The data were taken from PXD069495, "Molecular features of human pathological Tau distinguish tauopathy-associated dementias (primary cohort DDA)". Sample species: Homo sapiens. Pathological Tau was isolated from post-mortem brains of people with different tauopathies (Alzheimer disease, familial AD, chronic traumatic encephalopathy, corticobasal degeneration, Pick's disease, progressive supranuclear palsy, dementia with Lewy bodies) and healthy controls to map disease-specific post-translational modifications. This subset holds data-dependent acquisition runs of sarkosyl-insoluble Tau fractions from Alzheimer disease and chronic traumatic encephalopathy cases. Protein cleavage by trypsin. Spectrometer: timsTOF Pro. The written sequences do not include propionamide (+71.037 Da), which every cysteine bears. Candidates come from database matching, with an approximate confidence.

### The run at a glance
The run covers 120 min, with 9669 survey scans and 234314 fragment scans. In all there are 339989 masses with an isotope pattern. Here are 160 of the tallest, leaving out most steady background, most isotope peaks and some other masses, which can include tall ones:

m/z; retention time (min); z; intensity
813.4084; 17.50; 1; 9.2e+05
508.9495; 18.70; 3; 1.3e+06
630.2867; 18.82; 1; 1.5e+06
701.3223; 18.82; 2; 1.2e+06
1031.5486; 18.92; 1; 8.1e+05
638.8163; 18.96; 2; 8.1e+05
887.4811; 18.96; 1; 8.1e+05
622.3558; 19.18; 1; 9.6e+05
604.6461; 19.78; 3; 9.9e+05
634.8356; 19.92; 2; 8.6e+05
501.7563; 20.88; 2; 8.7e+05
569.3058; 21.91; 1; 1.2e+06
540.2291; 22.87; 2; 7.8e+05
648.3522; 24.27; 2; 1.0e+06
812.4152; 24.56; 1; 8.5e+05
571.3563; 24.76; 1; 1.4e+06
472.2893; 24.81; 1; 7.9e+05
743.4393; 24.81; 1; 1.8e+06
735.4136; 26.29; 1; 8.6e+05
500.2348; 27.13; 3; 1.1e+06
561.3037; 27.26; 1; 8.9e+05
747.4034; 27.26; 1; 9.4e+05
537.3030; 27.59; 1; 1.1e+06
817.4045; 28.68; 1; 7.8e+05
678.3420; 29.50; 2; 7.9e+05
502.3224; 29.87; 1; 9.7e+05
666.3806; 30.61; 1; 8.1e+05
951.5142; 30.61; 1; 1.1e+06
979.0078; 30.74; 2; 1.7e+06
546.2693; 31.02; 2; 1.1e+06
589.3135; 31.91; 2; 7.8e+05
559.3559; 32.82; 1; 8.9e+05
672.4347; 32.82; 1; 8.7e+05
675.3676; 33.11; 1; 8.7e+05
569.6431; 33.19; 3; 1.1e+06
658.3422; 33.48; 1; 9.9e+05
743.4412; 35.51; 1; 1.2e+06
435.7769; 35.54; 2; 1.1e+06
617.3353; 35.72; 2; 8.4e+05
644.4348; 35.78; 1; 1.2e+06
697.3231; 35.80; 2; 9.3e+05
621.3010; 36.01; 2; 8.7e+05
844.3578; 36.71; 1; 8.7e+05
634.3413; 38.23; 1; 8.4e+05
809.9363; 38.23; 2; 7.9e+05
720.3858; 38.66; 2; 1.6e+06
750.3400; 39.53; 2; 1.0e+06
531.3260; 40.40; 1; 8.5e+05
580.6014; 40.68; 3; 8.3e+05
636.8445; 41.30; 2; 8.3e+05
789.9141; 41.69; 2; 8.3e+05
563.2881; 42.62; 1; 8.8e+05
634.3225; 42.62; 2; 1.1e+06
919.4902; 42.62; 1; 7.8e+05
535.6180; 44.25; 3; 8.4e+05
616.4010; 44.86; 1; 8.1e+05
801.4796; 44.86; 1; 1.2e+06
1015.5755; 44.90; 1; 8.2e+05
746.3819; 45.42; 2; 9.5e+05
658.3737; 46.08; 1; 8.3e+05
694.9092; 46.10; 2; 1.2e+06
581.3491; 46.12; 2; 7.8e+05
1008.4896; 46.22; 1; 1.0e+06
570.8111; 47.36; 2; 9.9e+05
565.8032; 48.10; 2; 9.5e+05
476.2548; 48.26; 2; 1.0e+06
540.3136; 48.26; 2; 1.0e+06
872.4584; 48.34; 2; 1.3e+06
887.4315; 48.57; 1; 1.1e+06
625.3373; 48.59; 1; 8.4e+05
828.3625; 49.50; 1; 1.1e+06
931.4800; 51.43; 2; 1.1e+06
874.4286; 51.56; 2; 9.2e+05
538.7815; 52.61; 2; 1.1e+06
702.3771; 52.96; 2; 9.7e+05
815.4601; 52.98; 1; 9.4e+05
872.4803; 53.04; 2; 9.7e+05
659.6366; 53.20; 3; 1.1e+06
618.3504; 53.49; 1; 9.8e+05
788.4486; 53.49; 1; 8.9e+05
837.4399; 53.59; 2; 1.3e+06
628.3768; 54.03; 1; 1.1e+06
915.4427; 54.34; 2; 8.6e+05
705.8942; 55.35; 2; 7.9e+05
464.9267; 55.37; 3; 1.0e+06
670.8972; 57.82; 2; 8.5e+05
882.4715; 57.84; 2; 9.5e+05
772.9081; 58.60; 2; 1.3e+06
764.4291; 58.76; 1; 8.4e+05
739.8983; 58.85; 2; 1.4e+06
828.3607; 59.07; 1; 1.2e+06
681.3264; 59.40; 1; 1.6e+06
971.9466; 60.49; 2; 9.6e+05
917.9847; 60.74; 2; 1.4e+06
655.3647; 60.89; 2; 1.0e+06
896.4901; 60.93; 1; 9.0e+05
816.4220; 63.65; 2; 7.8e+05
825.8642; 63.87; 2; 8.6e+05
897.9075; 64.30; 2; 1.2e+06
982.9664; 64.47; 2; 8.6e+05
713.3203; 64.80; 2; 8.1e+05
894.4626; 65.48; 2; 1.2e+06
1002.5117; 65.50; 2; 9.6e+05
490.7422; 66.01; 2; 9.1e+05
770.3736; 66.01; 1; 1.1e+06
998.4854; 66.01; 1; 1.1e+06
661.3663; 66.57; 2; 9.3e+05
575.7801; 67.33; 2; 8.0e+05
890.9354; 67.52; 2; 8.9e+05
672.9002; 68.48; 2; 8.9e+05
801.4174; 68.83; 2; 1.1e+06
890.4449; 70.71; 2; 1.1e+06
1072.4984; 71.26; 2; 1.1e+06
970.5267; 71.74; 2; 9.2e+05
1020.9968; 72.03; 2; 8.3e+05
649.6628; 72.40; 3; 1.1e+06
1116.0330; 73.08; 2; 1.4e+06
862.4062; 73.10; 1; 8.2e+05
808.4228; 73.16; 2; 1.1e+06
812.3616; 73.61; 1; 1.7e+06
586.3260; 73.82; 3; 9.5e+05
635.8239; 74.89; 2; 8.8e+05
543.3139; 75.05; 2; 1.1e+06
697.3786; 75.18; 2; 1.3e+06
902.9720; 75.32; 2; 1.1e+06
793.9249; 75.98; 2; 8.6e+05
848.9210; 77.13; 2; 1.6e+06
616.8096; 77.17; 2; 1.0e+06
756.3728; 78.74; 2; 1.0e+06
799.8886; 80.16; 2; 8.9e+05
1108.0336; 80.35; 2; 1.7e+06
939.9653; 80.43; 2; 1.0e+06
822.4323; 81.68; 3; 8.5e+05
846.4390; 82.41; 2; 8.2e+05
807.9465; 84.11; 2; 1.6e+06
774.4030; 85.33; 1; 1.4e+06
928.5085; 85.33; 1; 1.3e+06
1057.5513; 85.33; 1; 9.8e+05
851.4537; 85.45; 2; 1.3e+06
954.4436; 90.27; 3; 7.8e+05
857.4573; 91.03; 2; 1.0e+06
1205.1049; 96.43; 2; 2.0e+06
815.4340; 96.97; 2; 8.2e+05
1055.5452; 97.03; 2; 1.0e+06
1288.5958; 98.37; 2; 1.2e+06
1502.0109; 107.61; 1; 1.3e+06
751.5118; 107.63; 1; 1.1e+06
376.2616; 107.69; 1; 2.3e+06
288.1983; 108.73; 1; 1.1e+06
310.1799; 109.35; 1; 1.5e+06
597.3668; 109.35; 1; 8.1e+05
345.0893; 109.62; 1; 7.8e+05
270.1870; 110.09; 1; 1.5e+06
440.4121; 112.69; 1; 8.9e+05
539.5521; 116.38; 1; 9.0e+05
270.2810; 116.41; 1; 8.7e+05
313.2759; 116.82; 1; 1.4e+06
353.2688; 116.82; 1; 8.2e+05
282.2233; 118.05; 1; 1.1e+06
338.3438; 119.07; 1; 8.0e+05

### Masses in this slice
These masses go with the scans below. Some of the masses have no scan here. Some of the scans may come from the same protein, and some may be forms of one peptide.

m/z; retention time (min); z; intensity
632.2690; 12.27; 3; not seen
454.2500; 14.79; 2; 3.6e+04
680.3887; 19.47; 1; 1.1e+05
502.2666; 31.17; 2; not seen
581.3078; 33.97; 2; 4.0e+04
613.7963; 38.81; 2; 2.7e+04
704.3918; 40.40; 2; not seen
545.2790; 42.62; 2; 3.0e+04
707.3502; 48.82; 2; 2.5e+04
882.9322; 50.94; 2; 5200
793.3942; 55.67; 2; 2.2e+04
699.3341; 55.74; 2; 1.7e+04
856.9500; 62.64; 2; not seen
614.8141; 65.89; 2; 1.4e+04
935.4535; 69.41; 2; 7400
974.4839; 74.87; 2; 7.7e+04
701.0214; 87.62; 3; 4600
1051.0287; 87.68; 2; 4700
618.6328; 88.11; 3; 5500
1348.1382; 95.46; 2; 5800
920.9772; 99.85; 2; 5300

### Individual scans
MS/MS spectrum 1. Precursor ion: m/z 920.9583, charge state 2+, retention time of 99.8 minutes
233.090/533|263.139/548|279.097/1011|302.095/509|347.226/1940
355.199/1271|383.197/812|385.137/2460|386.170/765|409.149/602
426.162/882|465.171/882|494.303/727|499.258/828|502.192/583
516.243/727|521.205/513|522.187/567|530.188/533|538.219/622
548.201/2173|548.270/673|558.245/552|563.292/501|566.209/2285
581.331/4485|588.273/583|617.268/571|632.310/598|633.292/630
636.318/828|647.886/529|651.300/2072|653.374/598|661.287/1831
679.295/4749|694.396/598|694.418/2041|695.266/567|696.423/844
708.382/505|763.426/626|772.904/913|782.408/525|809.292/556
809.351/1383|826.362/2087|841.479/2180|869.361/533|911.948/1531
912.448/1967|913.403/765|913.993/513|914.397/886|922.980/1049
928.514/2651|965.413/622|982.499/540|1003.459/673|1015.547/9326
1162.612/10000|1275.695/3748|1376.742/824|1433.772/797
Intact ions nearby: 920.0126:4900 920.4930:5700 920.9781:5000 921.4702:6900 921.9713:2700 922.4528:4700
Call: YDEGTLFSSFLSFTVK, probability 0.99
Source protein: Calcium-dependent secretion activator 1 (CADPS, Q9ULU8)
Peak identities: 279.097 b2, 347.226 y3, 494.303 y4, 548.201 b5-H2O, 566.209 b5, 581.331 y5, 651.300 a6, 661.287 b6-H2O, 679.295 b6, 694.418 y6, 708.382 y13-H2O++, 772.904 y14-H2O++, 826.362 b7, 841.479 y7, 911.948 p-H2O++, 912.448 p-NH3++, 913.403 b8, 928.514 y8, 1015.547 y9, 1162.612 y10, 1275.695 y11, 1376.742 y12, 1433.772 y13

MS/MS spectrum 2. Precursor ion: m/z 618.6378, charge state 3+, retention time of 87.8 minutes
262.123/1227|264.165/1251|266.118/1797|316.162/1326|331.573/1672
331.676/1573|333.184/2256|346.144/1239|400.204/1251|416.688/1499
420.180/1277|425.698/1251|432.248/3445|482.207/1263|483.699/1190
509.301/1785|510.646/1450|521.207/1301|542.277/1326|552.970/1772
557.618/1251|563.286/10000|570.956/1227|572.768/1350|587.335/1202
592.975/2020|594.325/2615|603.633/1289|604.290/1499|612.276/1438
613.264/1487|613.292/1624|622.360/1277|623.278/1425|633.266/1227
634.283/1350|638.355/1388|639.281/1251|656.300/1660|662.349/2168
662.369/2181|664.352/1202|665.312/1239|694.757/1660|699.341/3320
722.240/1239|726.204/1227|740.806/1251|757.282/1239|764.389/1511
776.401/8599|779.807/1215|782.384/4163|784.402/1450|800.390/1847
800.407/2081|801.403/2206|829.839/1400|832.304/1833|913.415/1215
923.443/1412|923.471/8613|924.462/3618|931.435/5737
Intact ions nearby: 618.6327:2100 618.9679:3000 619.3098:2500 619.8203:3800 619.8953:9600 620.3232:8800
Call: VPQSICTMFNVMVDAK, probability 0.99
Source protein: Calcium-dependent secretion activator 1 (CADPS, Q9ULU8)
Peak identities: 331.676 y6++, 346.144 internal MVD, 432.248 y4, 563.286 y5, 656.300 y11-H2O++, 662.349 y6, 665.312 y11++, 699.341 b6, 776.401 y7, 782.384 b7-H2O, 800.390 b7, 913.415 b8-H2O, 923.471 y8, 931.435 b8

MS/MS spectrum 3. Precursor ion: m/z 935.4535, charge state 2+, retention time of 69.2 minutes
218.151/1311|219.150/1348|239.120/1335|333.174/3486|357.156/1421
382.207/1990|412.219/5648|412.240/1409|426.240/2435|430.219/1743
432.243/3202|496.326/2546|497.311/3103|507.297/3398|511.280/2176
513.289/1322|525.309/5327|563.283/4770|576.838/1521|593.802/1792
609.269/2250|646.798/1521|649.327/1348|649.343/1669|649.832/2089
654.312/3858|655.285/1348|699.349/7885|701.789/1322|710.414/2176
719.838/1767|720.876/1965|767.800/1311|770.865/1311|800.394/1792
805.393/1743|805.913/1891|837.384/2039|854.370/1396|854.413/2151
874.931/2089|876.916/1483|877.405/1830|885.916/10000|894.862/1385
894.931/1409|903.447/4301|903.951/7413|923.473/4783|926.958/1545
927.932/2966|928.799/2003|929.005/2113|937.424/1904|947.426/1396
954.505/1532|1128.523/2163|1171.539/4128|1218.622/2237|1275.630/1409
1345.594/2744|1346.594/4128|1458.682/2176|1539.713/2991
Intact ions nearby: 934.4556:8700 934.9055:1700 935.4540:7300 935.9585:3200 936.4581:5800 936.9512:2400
Against scan 2, the neutral mass is about 16.00 Da heavier. Recurring here: scan 2's b6, b7, y4, y5 and y8. Shifted by that mass: that scan's b8 to 947.426.
Call: VPQSICTM(ox)FNVMVDAK, probability 0.99
Source protein: Calcium-dependent secretion activator 1 (CADPS, Q9ULU8)
Peak identities: 218.151 y2, 333.174 y3, 412.219 b4, 432.243 y4, 497.311 a5, 507.297 b5-H2O, 525.309 b5, 563.283 y5, 699.349 b6, 800.394 b7, 805.393 y14-CH4SO++, 837.384 y14++, 876.916 y15-H2O++, 877.405 y15-NH3++, 885.916 y15++, 903.447 p-CH4SO++, 903.951 p-CH4SO++ 13C, 923.473 y8, 947.426 b8, 1171.539 y10, 1345.594 y11, 1346.594 y11 13C, 1458.682 y12

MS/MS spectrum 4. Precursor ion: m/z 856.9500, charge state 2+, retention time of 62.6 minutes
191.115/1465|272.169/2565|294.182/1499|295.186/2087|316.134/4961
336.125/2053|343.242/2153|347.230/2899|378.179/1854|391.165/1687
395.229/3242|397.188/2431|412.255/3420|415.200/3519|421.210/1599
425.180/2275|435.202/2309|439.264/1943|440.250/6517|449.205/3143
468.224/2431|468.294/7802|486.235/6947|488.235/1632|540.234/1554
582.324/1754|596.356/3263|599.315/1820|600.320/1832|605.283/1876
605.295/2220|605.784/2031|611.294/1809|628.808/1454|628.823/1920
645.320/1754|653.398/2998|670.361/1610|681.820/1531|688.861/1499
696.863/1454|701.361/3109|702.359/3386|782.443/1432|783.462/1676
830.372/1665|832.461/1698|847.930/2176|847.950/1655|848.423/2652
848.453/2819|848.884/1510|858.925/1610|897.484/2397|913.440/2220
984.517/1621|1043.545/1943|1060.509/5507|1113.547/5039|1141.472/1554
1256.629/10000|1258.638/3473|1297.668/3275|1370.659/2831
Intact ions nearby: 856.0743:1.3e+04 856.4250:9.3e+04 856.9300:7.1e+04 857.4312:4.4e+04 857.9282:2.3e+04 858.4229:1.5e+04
Call: KTLNPVFNEQFTFK, probability 0.99
Source protein: Synaptotagmin-1 (SYT1, P21579)
Peak identities: 294.182 y2, 395.229 y3, 439.264 b4-H2O, 440.250 b4-NH3, 628.823 y10++, 653.398 b6, 670.361 y5, 701.361 b12-H2O++, 847.950 p-H2O++, 848.453 p-H2O++ 13C, 897.484 b8-NH3, 913.440 y7, 1043.545 b9, 1060.509 y8, 1256.629 y10, 1370.659 y11
Looks chimeric with: EWVAIESDSVQPVPR, charge 2, m/z 856.44; its peaks: 272.169 y2, 415.200 b3, 468.294 y4, 486.235 b4, 599.315 b5, 984.517 y9, 1113.547 y10, 1297.668 y12

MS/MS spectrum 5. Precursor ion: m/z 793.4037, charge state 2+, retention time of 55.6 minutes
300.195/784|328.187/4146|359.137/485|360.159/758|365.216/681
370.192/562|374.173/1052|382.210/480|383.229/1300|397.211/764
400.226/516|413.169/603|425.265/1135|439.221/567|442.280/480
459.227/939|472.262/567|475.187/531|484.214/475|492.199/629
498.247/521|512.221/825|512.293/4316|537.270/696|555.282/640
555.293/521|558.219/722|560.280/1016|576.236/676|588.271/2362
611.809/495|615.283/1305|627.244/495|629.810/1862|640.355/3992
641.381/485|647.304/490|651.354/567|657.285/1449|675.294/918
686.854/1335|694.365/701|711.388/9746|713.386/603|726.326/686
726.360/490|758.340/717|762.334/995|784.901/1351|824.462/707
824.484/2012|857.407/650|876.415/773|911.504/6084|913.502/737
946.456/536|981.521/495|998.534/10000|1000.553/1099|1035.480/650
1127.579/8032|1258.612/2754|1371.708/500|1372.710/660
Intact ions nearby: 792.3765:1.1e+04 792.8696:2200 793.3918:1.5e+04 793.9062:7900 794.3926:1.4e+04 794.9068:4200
Call: VDLMESSIAQSIHR, probability 0.99
Source protein: Calcium-dependent secretion activator 1 (CADPS, Q9ULU8) (or a close relative)
Peak identities: 300.195 a3, 328.187 b3, 360.159 internal DLM, 374.173 internal LME, 425.265 y3, 459.227 b4, 512.293 y4, 555.293 y10-H2O++, 588.271 b5, 629.810 y11++, 640.355 y5, 647.304 a6, 657.285 b6-H2O, 675.294 b6, 694.365 y6-NH3, 711.388 y6, 762.334 b7, 784.901 p-NH3++, 824.484 y7, 857.407 b8-H2O, 911.504 y8, 946.456 b9, 981.521 y9-NH3, 998.534 y9, 1127.579 y10, 1258.612 y11, 1371.708 y12, 1372.710 y12 13C

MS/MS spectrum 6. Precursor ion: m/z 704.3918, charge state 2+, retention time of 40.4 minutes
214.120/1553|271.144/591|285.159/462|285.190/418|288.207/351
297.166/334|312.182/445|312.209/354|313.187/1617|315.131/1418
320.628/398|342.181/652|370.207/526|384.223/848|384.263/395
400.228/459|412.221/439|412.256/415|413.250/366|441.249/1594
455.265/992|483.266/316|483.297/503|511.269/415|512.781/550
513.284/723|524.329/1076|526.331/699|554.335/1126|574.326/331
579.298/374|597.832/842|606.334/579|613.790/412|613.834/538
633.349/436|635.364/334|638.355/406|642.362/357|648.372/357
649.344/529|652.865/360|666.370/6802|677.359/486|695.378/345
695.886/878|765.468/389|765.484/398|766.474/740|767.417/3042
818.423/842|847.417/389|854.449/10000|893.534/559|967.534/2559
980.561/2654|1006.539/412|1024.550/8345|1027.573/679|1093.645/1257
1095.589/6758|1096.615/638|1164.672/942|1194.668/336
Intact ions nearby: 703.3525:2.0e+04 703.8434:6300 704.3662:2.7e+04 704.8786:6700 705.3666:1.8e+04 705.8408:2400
Call: NEAISQQLHVLR, probability 0.90
Source protein: Ectopic P granules protein 5 homolog (EPG5, Q9HCE0)
Peak identities: 288.207 y2, 315.131 b3, 524.329 y4, 574.326 y10-NH3++, 638.355 y11-H2O++, 695.378 p-H2O++, 695.886 p-NH3++, 765.468 y6, 893.534 y7, 980.561 y8, 1093.645 y9, 1164.672 y10

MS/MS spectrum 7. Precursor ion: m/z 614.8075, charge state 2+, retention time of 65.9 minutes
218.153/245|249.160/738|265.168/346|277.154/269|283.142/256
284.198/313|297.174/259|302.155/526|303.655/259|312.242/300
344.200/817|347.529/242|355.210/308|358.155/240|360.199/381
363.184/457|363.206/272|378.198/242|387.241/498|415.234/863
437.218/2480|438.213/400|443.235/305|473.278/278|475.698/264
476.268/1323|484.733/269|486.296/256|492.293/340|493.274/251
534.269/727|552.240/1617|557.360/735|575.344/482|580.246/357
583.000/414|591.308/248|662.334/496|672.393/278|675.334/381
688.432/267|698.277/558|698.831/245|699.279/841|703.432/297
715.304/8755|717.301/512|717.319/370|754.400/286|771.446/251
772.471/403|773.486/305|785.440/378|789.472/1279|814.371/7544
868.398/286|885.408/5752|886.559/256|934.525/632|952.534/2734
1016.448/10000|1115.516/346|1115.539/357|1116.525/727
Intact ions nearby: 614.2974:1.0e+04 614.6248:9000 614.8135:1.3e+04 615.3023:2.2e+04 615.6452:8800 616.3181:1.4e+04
Call: LVMAVYDFDR, probability 0.99
Source protein: Synaptotagmin-1 (SYT1, P21579) (or a close relative)
Peak identities: 302.155 internal VMA, 344.200 b3, 358.155 y5++, 387.241 a4, 415.234 b4, 437.218 y3, 552.240 y4, 698.277 y5-NH3, 715.304 y5, 814.371 y6, 885.408 y7, 1016.448 y8, 1115.516 y9

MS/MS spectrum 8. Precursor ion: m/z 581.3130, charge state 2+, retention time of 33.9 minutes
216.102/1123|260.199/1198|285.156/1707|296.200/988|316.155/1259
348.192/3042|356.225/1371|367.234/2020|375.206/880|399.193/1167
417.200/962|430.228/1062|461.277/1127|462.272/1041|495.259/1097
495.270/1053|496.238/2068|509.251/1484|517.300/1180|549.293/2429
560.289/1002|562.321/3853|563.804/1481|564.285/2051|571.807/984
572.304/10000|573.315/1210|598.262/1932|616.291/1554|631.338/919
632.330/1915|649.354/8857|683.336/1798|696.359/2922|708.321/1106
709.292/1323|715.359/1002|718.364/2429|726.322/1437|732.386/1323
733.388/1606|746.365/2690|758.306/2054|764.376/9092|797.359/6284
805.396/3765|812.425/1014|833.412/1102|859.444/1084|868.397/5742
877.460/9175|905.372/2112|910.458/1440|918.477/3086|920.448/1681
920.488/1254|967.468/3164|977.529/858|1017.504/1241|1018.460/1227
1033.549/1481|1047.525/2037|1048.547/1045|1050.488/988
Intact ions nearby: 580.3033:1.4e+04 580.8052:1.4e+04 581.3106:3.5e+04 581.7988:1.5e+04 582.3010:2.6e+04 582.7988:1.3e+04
Call: QGVLDSTLNSK, probability 0.99
Source protein: Calcium-dependent secretion activator 1 (CADPS, Q9ULU8)
Peak identities: 285.156 b3, 348.192 y3, 417.200 internal LDST, 430.228 y8-H2O++, 461.277 y4, 495.259 b5-H2O, 496.238 b5-NH3, 562.321 y5, 572.304 p-H2O++, 631.338 y6-H2O, 632.330 y6-NH3, 649.354 y6, 683.336 b7-H2O, 746.365 y7-H2O, 764.376 y7, 859.444 y8-H2O, 877.460 y8, 910.458 b9-H2O, 1033.549 y10

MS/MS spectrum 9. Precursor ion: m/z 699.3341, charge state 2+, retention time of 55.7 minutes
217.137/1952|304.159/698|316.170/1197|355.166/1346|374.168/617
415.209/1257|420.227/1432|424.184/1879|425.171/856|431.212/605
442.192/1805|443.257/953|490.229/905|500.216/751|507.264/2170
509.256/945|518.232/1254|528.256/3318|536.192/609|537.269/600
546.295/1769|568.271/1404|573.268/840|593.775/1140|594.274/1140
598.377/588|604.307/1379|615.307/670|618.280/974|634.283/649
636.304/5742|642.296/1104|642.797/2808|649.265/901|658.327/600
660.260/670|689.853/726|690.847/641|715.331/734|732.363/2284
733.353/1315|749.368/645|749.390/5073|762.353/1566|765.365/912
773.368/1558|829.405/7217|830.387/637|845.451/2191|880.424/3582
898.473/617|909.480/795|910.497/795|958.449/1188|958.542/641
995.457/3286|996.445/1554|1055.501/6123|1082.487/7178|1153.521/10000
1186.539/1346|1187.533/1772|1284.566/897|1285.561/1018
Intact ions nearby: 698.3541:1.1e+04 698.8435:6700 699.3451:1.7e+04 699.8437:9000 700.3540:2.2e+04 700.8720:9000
Call: LMASDMIESCVK, probability 0.99
Source protein: Calcium-dependent secretion activator 1 (CADPS, Q9ULU8)
Peak identities: 217.137 a2, 316.170 b3, 420.227 y3, 490.229 y4-NH3, 500.216 b5-H2O, 507.264 y4, 518.232 b5, 568.271 y10-H2O++, 618.280 y5-H2O, 634.283 y11-NH3++, 636.304 y5, 642.797 y11++, 649.265 b6, 732.363 y6-NH3, 749.390 y6, 762.353 b7, 880.424 y7, 995.457 y8, 1082.487 y9, 1153.521 y10, 1284.566 y11, 1285.561 y11 13C
Looks chimeric with: LPMPEPGELEER, charge 2, m/z 698.84; its peaks: 304.159 y2, 829.405 y7, 958.449 y8, 1055.501 y9, 1186.539 y10

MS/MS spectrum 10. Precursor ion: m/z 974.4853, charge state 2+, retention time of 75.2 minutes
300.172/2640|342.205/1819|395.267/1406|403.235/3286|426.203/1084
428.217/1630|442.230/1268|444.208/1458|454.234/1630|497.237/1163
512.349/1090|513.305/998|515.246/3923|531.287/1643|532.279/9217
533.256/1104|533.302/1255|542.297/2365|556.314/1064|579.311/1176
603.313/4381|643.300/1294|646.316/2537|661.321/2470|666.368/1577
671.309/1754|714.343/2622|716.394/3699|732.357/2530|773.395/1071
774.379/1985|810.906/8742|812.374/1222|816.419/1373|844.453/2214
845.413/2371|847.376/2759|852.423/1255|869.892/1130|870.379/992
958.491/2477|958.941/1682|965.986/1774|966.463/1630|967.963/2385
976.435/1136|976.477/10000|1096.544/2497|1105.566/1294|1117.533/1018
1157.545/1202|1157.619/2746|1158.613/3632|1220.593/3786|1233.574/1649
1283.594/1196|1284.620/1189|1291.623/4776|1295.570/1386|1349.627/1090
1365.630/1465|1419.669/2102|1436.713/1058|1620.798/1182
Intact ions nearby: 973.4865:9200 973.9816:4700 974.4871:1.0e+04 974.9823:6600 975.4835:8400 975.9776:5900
Call: LIDLEMTCLAQDPTASR, probability 0.90
Source protein: Ectopic P granules protein 5 homolog (EPG5, Q9HCE0)
Peak identities: 342.205 b3, 531.287 y5, 646.316 y6, 774.379 y7, 816.419 b7, 845.413 y8, 958.491 y9, 1233.574 y11, 1284.620 b11-H2O

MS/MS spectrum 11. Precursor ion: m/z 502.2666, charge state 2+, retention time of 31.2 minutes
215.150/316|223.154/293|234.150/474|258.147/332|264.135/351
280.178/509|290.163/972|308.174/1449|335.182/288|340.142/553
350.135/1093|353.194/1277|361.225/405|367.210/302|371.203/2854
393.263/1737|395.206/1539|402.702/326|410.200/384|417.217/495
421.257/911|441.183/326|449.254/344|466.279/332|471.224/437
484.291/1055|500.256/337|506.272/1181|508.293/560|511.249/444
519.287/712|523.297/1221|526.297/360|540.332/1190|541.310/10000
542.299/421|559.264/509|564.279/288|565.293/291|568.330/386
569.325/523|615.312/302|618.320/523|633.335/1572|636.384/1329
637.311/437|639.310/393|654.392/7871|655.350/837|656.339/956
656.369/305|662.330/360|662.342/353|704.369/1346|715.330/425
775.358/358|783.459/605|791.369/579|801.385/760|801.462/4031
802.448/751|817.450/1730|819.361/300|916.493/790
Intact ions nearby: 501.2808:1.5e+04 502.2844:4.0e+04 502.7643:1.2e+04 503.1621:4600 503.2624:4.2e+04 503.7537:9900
Call: SDFLGLHSK, probability 0.99
Source protein: Sorting nexin-2 (SNX2, O60749)
Peak identities: 308.174 internal GLH, 350.135 b3, 353.194 y3-H2O, 371.203 y3, 395.206 internal GLHS, 421.257 internal LGLH, 466.279 y4-H2O, 484.291 y4, 523.297 y5-H2O, 541.310 y5, 615.312 b6-H2O, 633.335 b6, 636.384 y6-H2O, 654.392 y6, 783.459 y7-H2O, 801.462 y7, 916.493 y8

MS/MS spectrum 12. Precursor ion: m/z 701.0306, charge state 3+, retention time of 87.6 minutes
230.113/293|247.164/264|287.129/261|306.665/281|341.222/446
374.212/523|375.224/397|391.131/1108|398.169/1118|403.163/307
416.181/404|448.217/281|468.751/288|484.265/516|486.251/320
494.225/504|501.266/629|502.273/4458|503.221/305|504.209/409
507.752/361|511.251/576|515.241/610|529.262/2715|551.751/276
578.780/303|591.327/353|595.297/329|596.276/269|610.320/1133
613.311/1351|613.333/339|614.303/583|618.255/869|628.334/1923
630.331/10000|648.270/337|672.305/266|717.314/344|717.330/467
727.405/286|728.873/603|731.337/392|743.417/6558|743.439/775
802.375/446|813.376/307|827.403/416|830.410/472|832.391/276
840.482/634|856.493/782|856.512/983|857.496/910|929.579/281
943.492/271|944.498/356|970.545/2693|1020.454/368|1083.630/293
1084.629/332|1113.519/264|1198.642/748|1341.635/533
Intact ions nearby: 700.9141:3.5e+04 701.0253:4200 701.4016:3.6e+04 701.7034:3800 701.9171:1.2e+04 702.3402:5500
Call: DATQLVCTDLNLLQQQAR, probability 0.99
Source protein: Ectopic P granules protein 5 homolog (EPG5, Q9HCE0)
Peak identities: 230.113 internal TQ, 374.212 y3, 391.131 internal CTD, 398.169 b4-H2O, 416.181 b4, 484.265 y4-H2O, 501.266 a5, 502.273 y4, 504.209 internal CTDL, 511.251 b5-H2O, 529.262 b5, 591.327 y10-NH3++, 610.320 b6-H2O, 613.311 y5-NH3, 628.334 b6, 630.331 y5, 728.873 y12-NH3++, 743.417 y6, 802.375 b7, 856.493 y7, 970.545 y8, 1083.630 y9, 1084.629 y9 13C, 1113.519 b10-H2O, 1198.642 y10, 1341.635 b12-NH3

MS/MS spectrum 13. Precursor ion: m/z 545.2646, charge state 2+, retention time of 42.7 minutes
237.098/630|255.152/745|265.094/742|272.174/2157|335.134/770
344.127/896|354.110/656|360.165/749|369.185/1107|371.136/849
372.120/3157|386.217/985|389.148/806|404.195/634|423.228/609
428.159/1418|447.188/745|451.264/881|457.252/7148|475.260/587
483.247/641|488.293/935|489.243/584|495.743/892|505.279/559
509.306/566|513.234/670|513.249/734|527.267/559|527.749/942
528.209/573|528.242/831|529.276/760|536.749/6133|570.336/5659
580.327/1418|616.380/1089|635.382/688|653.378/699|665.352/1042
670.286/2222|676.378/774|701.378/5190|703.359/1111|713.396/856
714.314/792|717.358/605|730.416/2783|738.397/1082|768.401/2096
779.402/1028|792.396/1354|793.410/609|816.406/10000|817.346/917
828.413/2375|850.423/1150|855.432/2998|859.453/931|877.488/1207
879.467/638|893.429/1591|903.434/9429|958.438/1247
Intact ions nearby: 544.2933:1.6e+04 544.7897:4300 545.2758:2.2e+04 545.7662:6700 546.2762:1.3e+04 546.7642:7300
Call: WSDMLANPR, probability 0.99
Source protein: Synaptotagmin-1 (SYT1, P21579) (or a close relative)
Peak identities: 272.174 y2, 369.185 y3-NH3, 371.136 b3-H2O, 386.217 y3, 389.148 b3, 457.252 y4, 536.749 p-NH3++, 570.336 y5, 701.378 y6, 816.406 y7, 903.434 y8

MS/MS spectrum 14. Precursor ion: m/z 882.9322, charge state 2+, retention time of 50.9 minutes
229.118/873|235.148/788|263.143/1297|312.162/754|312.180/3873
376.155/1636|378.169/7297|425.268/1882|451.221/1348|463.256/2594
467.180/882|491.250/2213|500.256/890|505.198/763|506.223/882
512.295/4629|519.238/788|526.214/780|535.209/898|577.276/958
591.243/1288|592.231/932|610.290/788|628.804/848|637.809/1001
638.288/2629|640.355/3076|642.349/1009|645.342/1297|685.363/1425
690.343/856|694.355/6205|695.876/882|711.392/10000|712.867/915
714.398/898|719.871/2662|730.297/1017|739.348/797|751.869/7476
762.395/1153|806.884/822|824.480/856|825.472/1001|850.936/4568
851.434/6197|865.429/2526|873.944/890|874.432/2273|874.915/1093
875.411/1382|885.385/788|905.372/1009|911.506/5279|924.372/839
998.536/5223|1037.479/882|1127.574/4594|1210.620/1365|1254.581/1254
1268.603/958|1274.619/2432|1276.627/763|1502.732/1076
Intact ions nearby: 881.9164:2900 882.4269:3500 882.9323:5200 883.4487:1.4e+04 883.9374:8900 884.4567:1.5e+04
Compared with scan 5, the neutral mass is about 179.06 Da heavier. Shared peaks include that scan's y3, y4, y5, y6, y7, y8, y9 and y10. Moved by the same mass: that scan's b4 to 638.288 (b5 here).
Call: YVDLM(ox)ESSIAQSIHR, probability 0.99
Source protein: Calcium-dependent secretion activator 1 (CADPS, Q9ULU8) (or a close relative)
Peak identities: 229.118 internal DL, 235.148 a2, 263.143 b2, 312.180 y2, 376.155 internal DLM(ox), 378.169 b3, 425.268 y3, 463.256 a4, 491.250 b4, 505.198 internal DLM(ox)E, 512.295 y4, 610.290 a5, 628.804 y11-H2O++, 637.809 y11++, 638.288 b5, 640.355 y5, 694.355 y12++, 711.392 y6, 719.871 y13-CH4SO++, 751.869 y13++, 824.480 y7, 850.936 p-CH4SO++, 851.434 p-CH4SO++ 13C, 873.944 p-H2O++, 874.432 p-NH3++, 911.506 y8, 998.536 y9, 1127.574 y10, 1210.620 y11-CH4SO, 1274.619 y11, 1502.732 y13

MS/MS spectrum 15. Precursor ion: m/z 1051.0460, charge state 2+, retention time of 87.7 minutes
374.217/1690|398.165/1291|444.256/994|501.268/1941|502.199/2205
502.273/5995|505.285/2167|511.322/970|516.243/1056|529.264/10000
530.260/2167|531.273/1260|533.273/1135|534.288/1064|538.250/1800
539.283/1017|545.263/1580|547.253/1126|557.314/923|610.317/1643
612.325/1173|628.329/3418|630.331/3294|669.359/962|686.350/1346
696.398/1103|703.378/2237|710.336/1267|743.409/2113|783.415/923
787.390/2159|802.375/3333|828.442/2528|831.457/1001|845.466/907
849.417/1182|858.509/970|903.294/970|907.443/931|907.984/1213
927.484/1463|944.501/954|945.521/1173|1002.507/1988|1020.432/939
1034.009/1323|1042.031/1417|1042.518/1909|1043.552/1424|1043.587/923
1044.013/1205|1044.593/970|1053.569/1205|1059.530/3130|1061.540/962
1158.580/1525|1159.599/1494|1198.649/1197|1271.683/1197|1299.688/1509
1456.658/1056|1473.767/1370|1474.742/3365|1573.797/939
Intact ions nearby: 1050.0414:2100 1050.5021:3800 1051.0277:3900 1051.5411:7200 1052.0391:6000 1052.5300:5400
The same neutral mass as scan 12, in a different charge state and at about the same time. Recurring here: scan 12's b5, b6, b7, y3, y4, y5, y6 and y10.
Call: DATQLVCTDLNLLQQQAR, probability 0.90
Source protein: Ectopic P granules protein 5 homolog (EPG5, Q9HCE0)
Peak identities: 374.217 y3, 398.165 b4-H2O, 501.268 a5, 502.273 y4, 529.264 b5, 610.317 b6-H2O, 628.329 b6, 630.331 y5, 743.409 y6, 802.375 b7, 1042.031 p-H2O++, 1042.518 p-NH3++, 1198.649 y10, 1299.688 y11, 1473.767 y12

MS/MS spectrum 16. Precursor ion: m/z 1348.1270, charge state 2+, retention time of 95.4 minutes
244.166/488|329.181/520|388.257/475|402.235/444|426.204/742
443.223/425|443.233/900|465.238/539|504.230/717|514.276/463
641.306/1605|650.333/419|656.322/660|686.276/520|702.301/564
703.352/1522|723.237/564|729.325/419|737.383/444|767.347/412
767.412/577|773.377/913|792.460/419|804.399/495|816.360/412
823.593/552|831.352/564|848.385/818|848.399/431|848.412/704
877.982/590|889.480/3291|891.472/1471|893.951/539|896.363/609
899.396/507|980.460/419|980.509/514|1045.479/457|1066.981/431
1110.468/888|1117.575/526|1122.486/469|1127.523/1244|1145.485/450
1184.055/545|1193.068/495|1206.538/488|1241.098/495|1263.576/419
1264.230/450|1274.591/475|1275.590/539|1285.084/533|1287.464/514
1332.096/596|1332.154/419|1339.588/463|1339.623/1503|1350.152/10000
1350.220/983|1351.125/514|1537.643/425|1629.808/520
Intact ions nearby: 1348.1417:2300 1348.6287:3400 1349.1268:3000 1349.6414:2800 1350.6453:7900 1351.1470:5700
Call: NTLNPYYN(deam)ESFSFEVPFEQIQK, probability 0.55 or NTLNPYYNESFSFEVPFEQIQK with an M+1 precursor, probability 0.05 or none of these, probability 0.40
Deamidation and a 13C precursor both add about 1 Da.
Source protein: Synaptotagmin-1 (SYT1, P21579), if the peptide is right
Peak identities (first sequence): 329.181 b3, 388.257 y3, 426.204 b4-NH3, 443.223 b4, 703.352 b6, 848.399 b7-H2O, 889.480 y7, 1110.468 b9, 1117.575 y9, 1184.055 y19++, 1339.623 p-NH3++

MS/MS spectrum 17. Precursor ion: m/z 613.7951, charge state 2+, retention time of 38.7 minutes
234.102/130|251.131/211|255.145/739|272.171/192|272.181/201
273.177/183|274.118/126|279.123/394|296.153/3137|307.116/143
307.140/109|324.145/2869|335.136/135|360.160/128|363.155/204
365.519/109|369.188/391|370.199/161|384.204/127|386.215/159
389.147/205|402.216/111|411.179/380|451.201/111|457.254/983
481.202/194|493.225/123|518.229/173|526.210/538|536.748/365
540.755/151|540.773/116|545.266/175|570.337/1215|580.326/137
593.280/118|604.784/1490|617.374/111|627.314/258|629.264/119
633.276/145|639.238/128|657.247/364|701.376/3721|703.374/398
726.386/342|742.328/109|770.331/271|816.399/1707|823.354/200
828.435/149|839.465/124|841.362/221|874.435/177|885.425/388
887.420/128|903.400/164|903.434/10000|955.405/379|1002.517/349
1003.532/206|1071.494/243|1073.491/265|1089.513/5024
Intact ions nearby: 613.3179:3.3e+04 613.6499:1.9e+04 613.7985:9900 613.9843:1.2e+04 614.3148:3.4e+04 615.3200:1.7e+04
Against scan 13, the neutral mass is about 137.06 Da heavier. Recurring here: scan 13's y2, y3, y4, y5, y6, y7 and y8. Shifted by that mass: scan 13's b3 to 526.210 (b4 here).
Call: HWSDMLANPR, probability 0.99
Source protein: Synaptotagmin-1 (SYT1, P21579) (or a close relative)
Peak identities: 255.145 y2-NH3, 272.171 y2, 274.118 internal WS, 296.153 a2, 324.145 b2, 360.160 internal DML, 369.188 y3-NH3, 386.215 y3, 389.147 internal WSD, 411.179 b3, 457.254 y4, 518.229 b9-NH3++, 526.210 b4, 536.748 y9-NH3++, 545.266 y9++, 570.337 y5, 604.784 p-H2O++, 639.238 b5-H2O, 657.247 b5, 701.376 y6, 770.331 b6, 816.399 y7, 823.354 b7-H2O, 841.362 b7, 885.425 y8-H2O, 903.434 y8, 955.405 b8, 1071.494 y9-H2O, 1089.513 y9

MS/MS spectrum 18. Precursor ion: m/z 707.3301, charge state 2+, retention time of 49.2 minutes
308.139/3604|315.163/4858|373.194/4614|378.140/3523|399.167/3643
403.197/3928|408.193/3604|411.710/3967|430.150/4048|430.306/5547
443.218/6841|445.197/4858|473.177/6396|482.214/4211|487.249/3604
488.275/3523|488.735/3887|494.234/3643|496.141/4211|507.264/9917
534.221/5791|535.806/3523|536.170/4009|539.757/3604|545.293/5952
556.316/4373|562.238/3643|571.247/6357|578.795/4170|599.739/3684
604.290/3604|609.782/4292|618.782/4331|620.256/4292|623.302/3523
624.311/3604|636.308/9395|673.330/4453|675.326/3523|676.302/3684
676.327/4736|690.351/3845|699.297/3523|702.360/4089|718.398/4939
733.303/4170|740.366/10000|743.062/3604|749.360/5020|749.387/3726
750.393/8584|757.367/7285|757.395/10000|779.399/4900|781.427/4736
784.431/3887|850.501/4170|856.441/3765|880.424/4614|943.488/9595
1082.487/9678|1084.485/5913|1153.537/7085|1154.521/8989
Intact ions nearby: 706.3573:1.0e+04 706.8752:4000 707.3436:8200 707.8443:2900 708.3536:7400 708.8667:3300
Relative to scan 9, the neutral mass is about 15.99 Da heavier. Shared peaks include that scan's y4, y5, y6, y7, y9 and y10. Shifted by that mass: scan 9's b5 to 534.221.
Call: LM(ox)ASDMIESCVK, probability 0.99
Source protein: Calcium-dependent secretion activator 1 (CADPS, Q9ULU8)
Peak identities: 403.197 y3-NH3, 507.264 y4, 534.221 b5, 636.308 y5, 675.326 p-CH4SO++, 749.387 y6, 880.424 y7, 1082.487 y9, 1153.537 y10

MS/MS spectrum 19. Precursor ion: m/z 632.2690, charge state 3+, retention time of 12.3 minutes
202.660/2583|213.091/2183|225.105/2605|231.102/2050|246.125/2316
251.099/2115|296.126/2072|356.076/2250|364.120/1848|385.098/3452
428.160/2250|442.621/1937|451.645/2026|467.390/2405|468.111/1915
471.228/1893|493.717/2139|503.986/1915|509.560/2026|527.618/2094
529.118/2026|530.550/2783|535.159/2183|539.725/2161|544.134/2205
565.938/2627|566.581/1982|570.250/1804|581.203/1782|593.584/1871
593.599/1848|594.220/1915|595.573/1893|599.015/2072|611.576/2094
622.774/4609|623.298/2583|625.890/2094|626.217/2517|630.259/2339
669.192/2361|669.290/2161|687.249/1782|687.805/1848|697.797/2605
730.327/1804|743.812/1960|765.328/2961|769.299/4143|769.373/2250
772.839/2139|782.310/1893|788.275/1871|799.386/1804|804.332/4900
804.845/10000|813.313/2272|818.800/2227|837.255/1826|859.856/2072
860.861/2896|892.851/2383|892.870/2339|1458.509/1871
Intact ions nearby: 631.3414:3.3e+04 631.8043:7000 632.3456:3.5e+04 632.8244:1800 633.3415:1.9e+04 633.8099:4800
Call: LCSM(ox)EMGQEHQYHSK, probability 0.55 or LCSMEM(ox)GQEHQYHSK, probability 0.05 or none of these, probability 0.40
These differ only in where the modification sits.
Source protein: Calcium-dependent secretion activator 1 (CADPS, Q9ULU8), if the peptide is right
Peak identities (first sequence): 622.774 y10++, 799.386 y6, 804.332 y13++

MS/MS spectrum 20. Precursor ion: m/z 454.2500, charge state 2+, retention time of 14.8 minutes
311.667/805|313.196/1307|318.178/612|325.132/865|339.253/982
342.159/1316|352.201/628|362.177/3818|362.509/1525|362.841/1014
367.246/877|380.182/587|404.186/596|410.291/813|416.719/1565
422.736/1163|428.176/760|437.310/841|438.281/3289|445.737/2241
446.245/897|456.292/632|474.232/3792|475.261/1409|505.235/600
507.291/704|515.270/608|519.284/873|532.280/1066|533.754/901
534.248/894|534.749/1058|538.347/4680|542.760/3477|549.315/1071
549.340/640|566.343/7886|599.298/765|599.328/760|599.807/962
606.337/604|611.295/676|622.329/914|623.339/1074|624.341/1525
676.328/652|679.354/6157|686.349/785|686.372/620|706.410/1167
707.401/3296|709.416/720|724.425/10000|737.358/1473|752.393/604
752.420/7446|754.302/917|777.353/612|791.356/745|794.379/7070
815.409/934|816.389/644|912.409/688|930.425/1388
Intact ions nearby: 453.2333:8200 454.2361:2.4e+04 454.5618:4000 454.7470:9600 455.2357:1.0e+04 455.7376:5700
Call: RPIAQWH, probability 0.80 or none of these, probability 0.20
Source protein: Synaptotagmin-1 (SYT1, P21579) (or a close relative), if the peptide is right
Peak identities: 339.253 a3, 342.159 y2, 367.246 b3, 410.291 a4, 438.281 b4, 445.737 p-NH3++, 538.347 a5, 549.315 b5-NH3, 566.343 b5, 724.425 a6, 752.420 b6

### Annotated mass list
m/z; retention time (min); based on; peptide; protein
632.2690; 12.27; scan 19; LCSM(ox)EMGQEHQYHSK (uncertain); CADPS, if the peptide is right
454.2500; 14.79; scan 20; RPIAQWH (uncertain); SYT1 (or a close relative), if the peptide is right
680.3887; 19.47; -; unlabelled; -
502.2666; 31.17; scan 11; SDFLGLHSK; SNX2
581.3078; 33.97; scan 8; QGVLDSTLNSK; CADPS
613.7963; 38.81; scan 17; HWSDMLANPR; SYT1 (or a close relative)
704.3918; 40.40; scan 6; NEAISQQLHVLR; EPG5
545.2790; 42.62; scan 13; WSDMLANPR; SYT1 (or a close relative)
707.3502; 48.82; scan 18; LM(ox)ASDMIESCVK; CADPS
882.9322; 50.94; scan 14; YVDLM(ox)ESSIAQSIHR; CADPS (or a close relative)
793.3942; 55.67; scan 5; VDLMESSIAQSIHR; CADPS (or a close relative)
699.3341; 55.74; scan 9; LMASDMIESCVK; CADPS
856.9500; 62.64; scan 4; KTLNPVFNEQFTFK; SYT1
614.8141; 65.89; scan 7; LVMAVYDFDR; SYT1 (or a close relative)
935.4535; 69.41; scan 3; VPQSICTM(ox)FNVMVDAK; CADPS
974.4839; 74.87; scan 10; LIDLEMTCLAQDPTASR; EPG5
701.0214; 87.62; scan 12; DATQLVCTDLNLLQQQAR; EPG5
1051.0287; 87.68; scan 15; DATQLVCTDLNLLQQQAR; EPG5
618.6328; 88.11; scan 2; VPQSICTMFNVMVDAK; CADPS
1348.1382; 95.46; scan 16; NTLNPYYN(deam)ESFSFEVPFEQIQK (uncertain); SYT1, if the peptide is right
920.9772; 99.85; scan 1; YDEGTLFSSFLSFTVK; CADPS

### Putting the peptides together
- Scans 1, 2, 3, 5, 8, 9, 14 and 18: 6 peptides of Calcium-dependent secretion activator 1 (CADPS, Q9ULU8). These scans cover residues 984-998, 1098-1109, 1130-1145, 1199-1214 and 1303-1313 of its 1353 residues. 2 of the peptides could also come from a close relative. Scan 19 may belong here too.
- Scans 4, 7, 13 and 17: 4 peptides of Synaptotagmin-1 (SYT1, P21579). These scans cover residues 201-214, 225-234 and 390-399 of its 422 residues. 3 of the peptides could also come from a close relative. Scans 16 and 20 may belong here too.
- Scans 6, 10, 12 and 15: 3 peptides of Ectopic P granules protein 5 homolog (EPG5, Q9HCE0). These scans cover residues 1532-1549, 1610-1621 and 1938-1954 of its 2579 residues.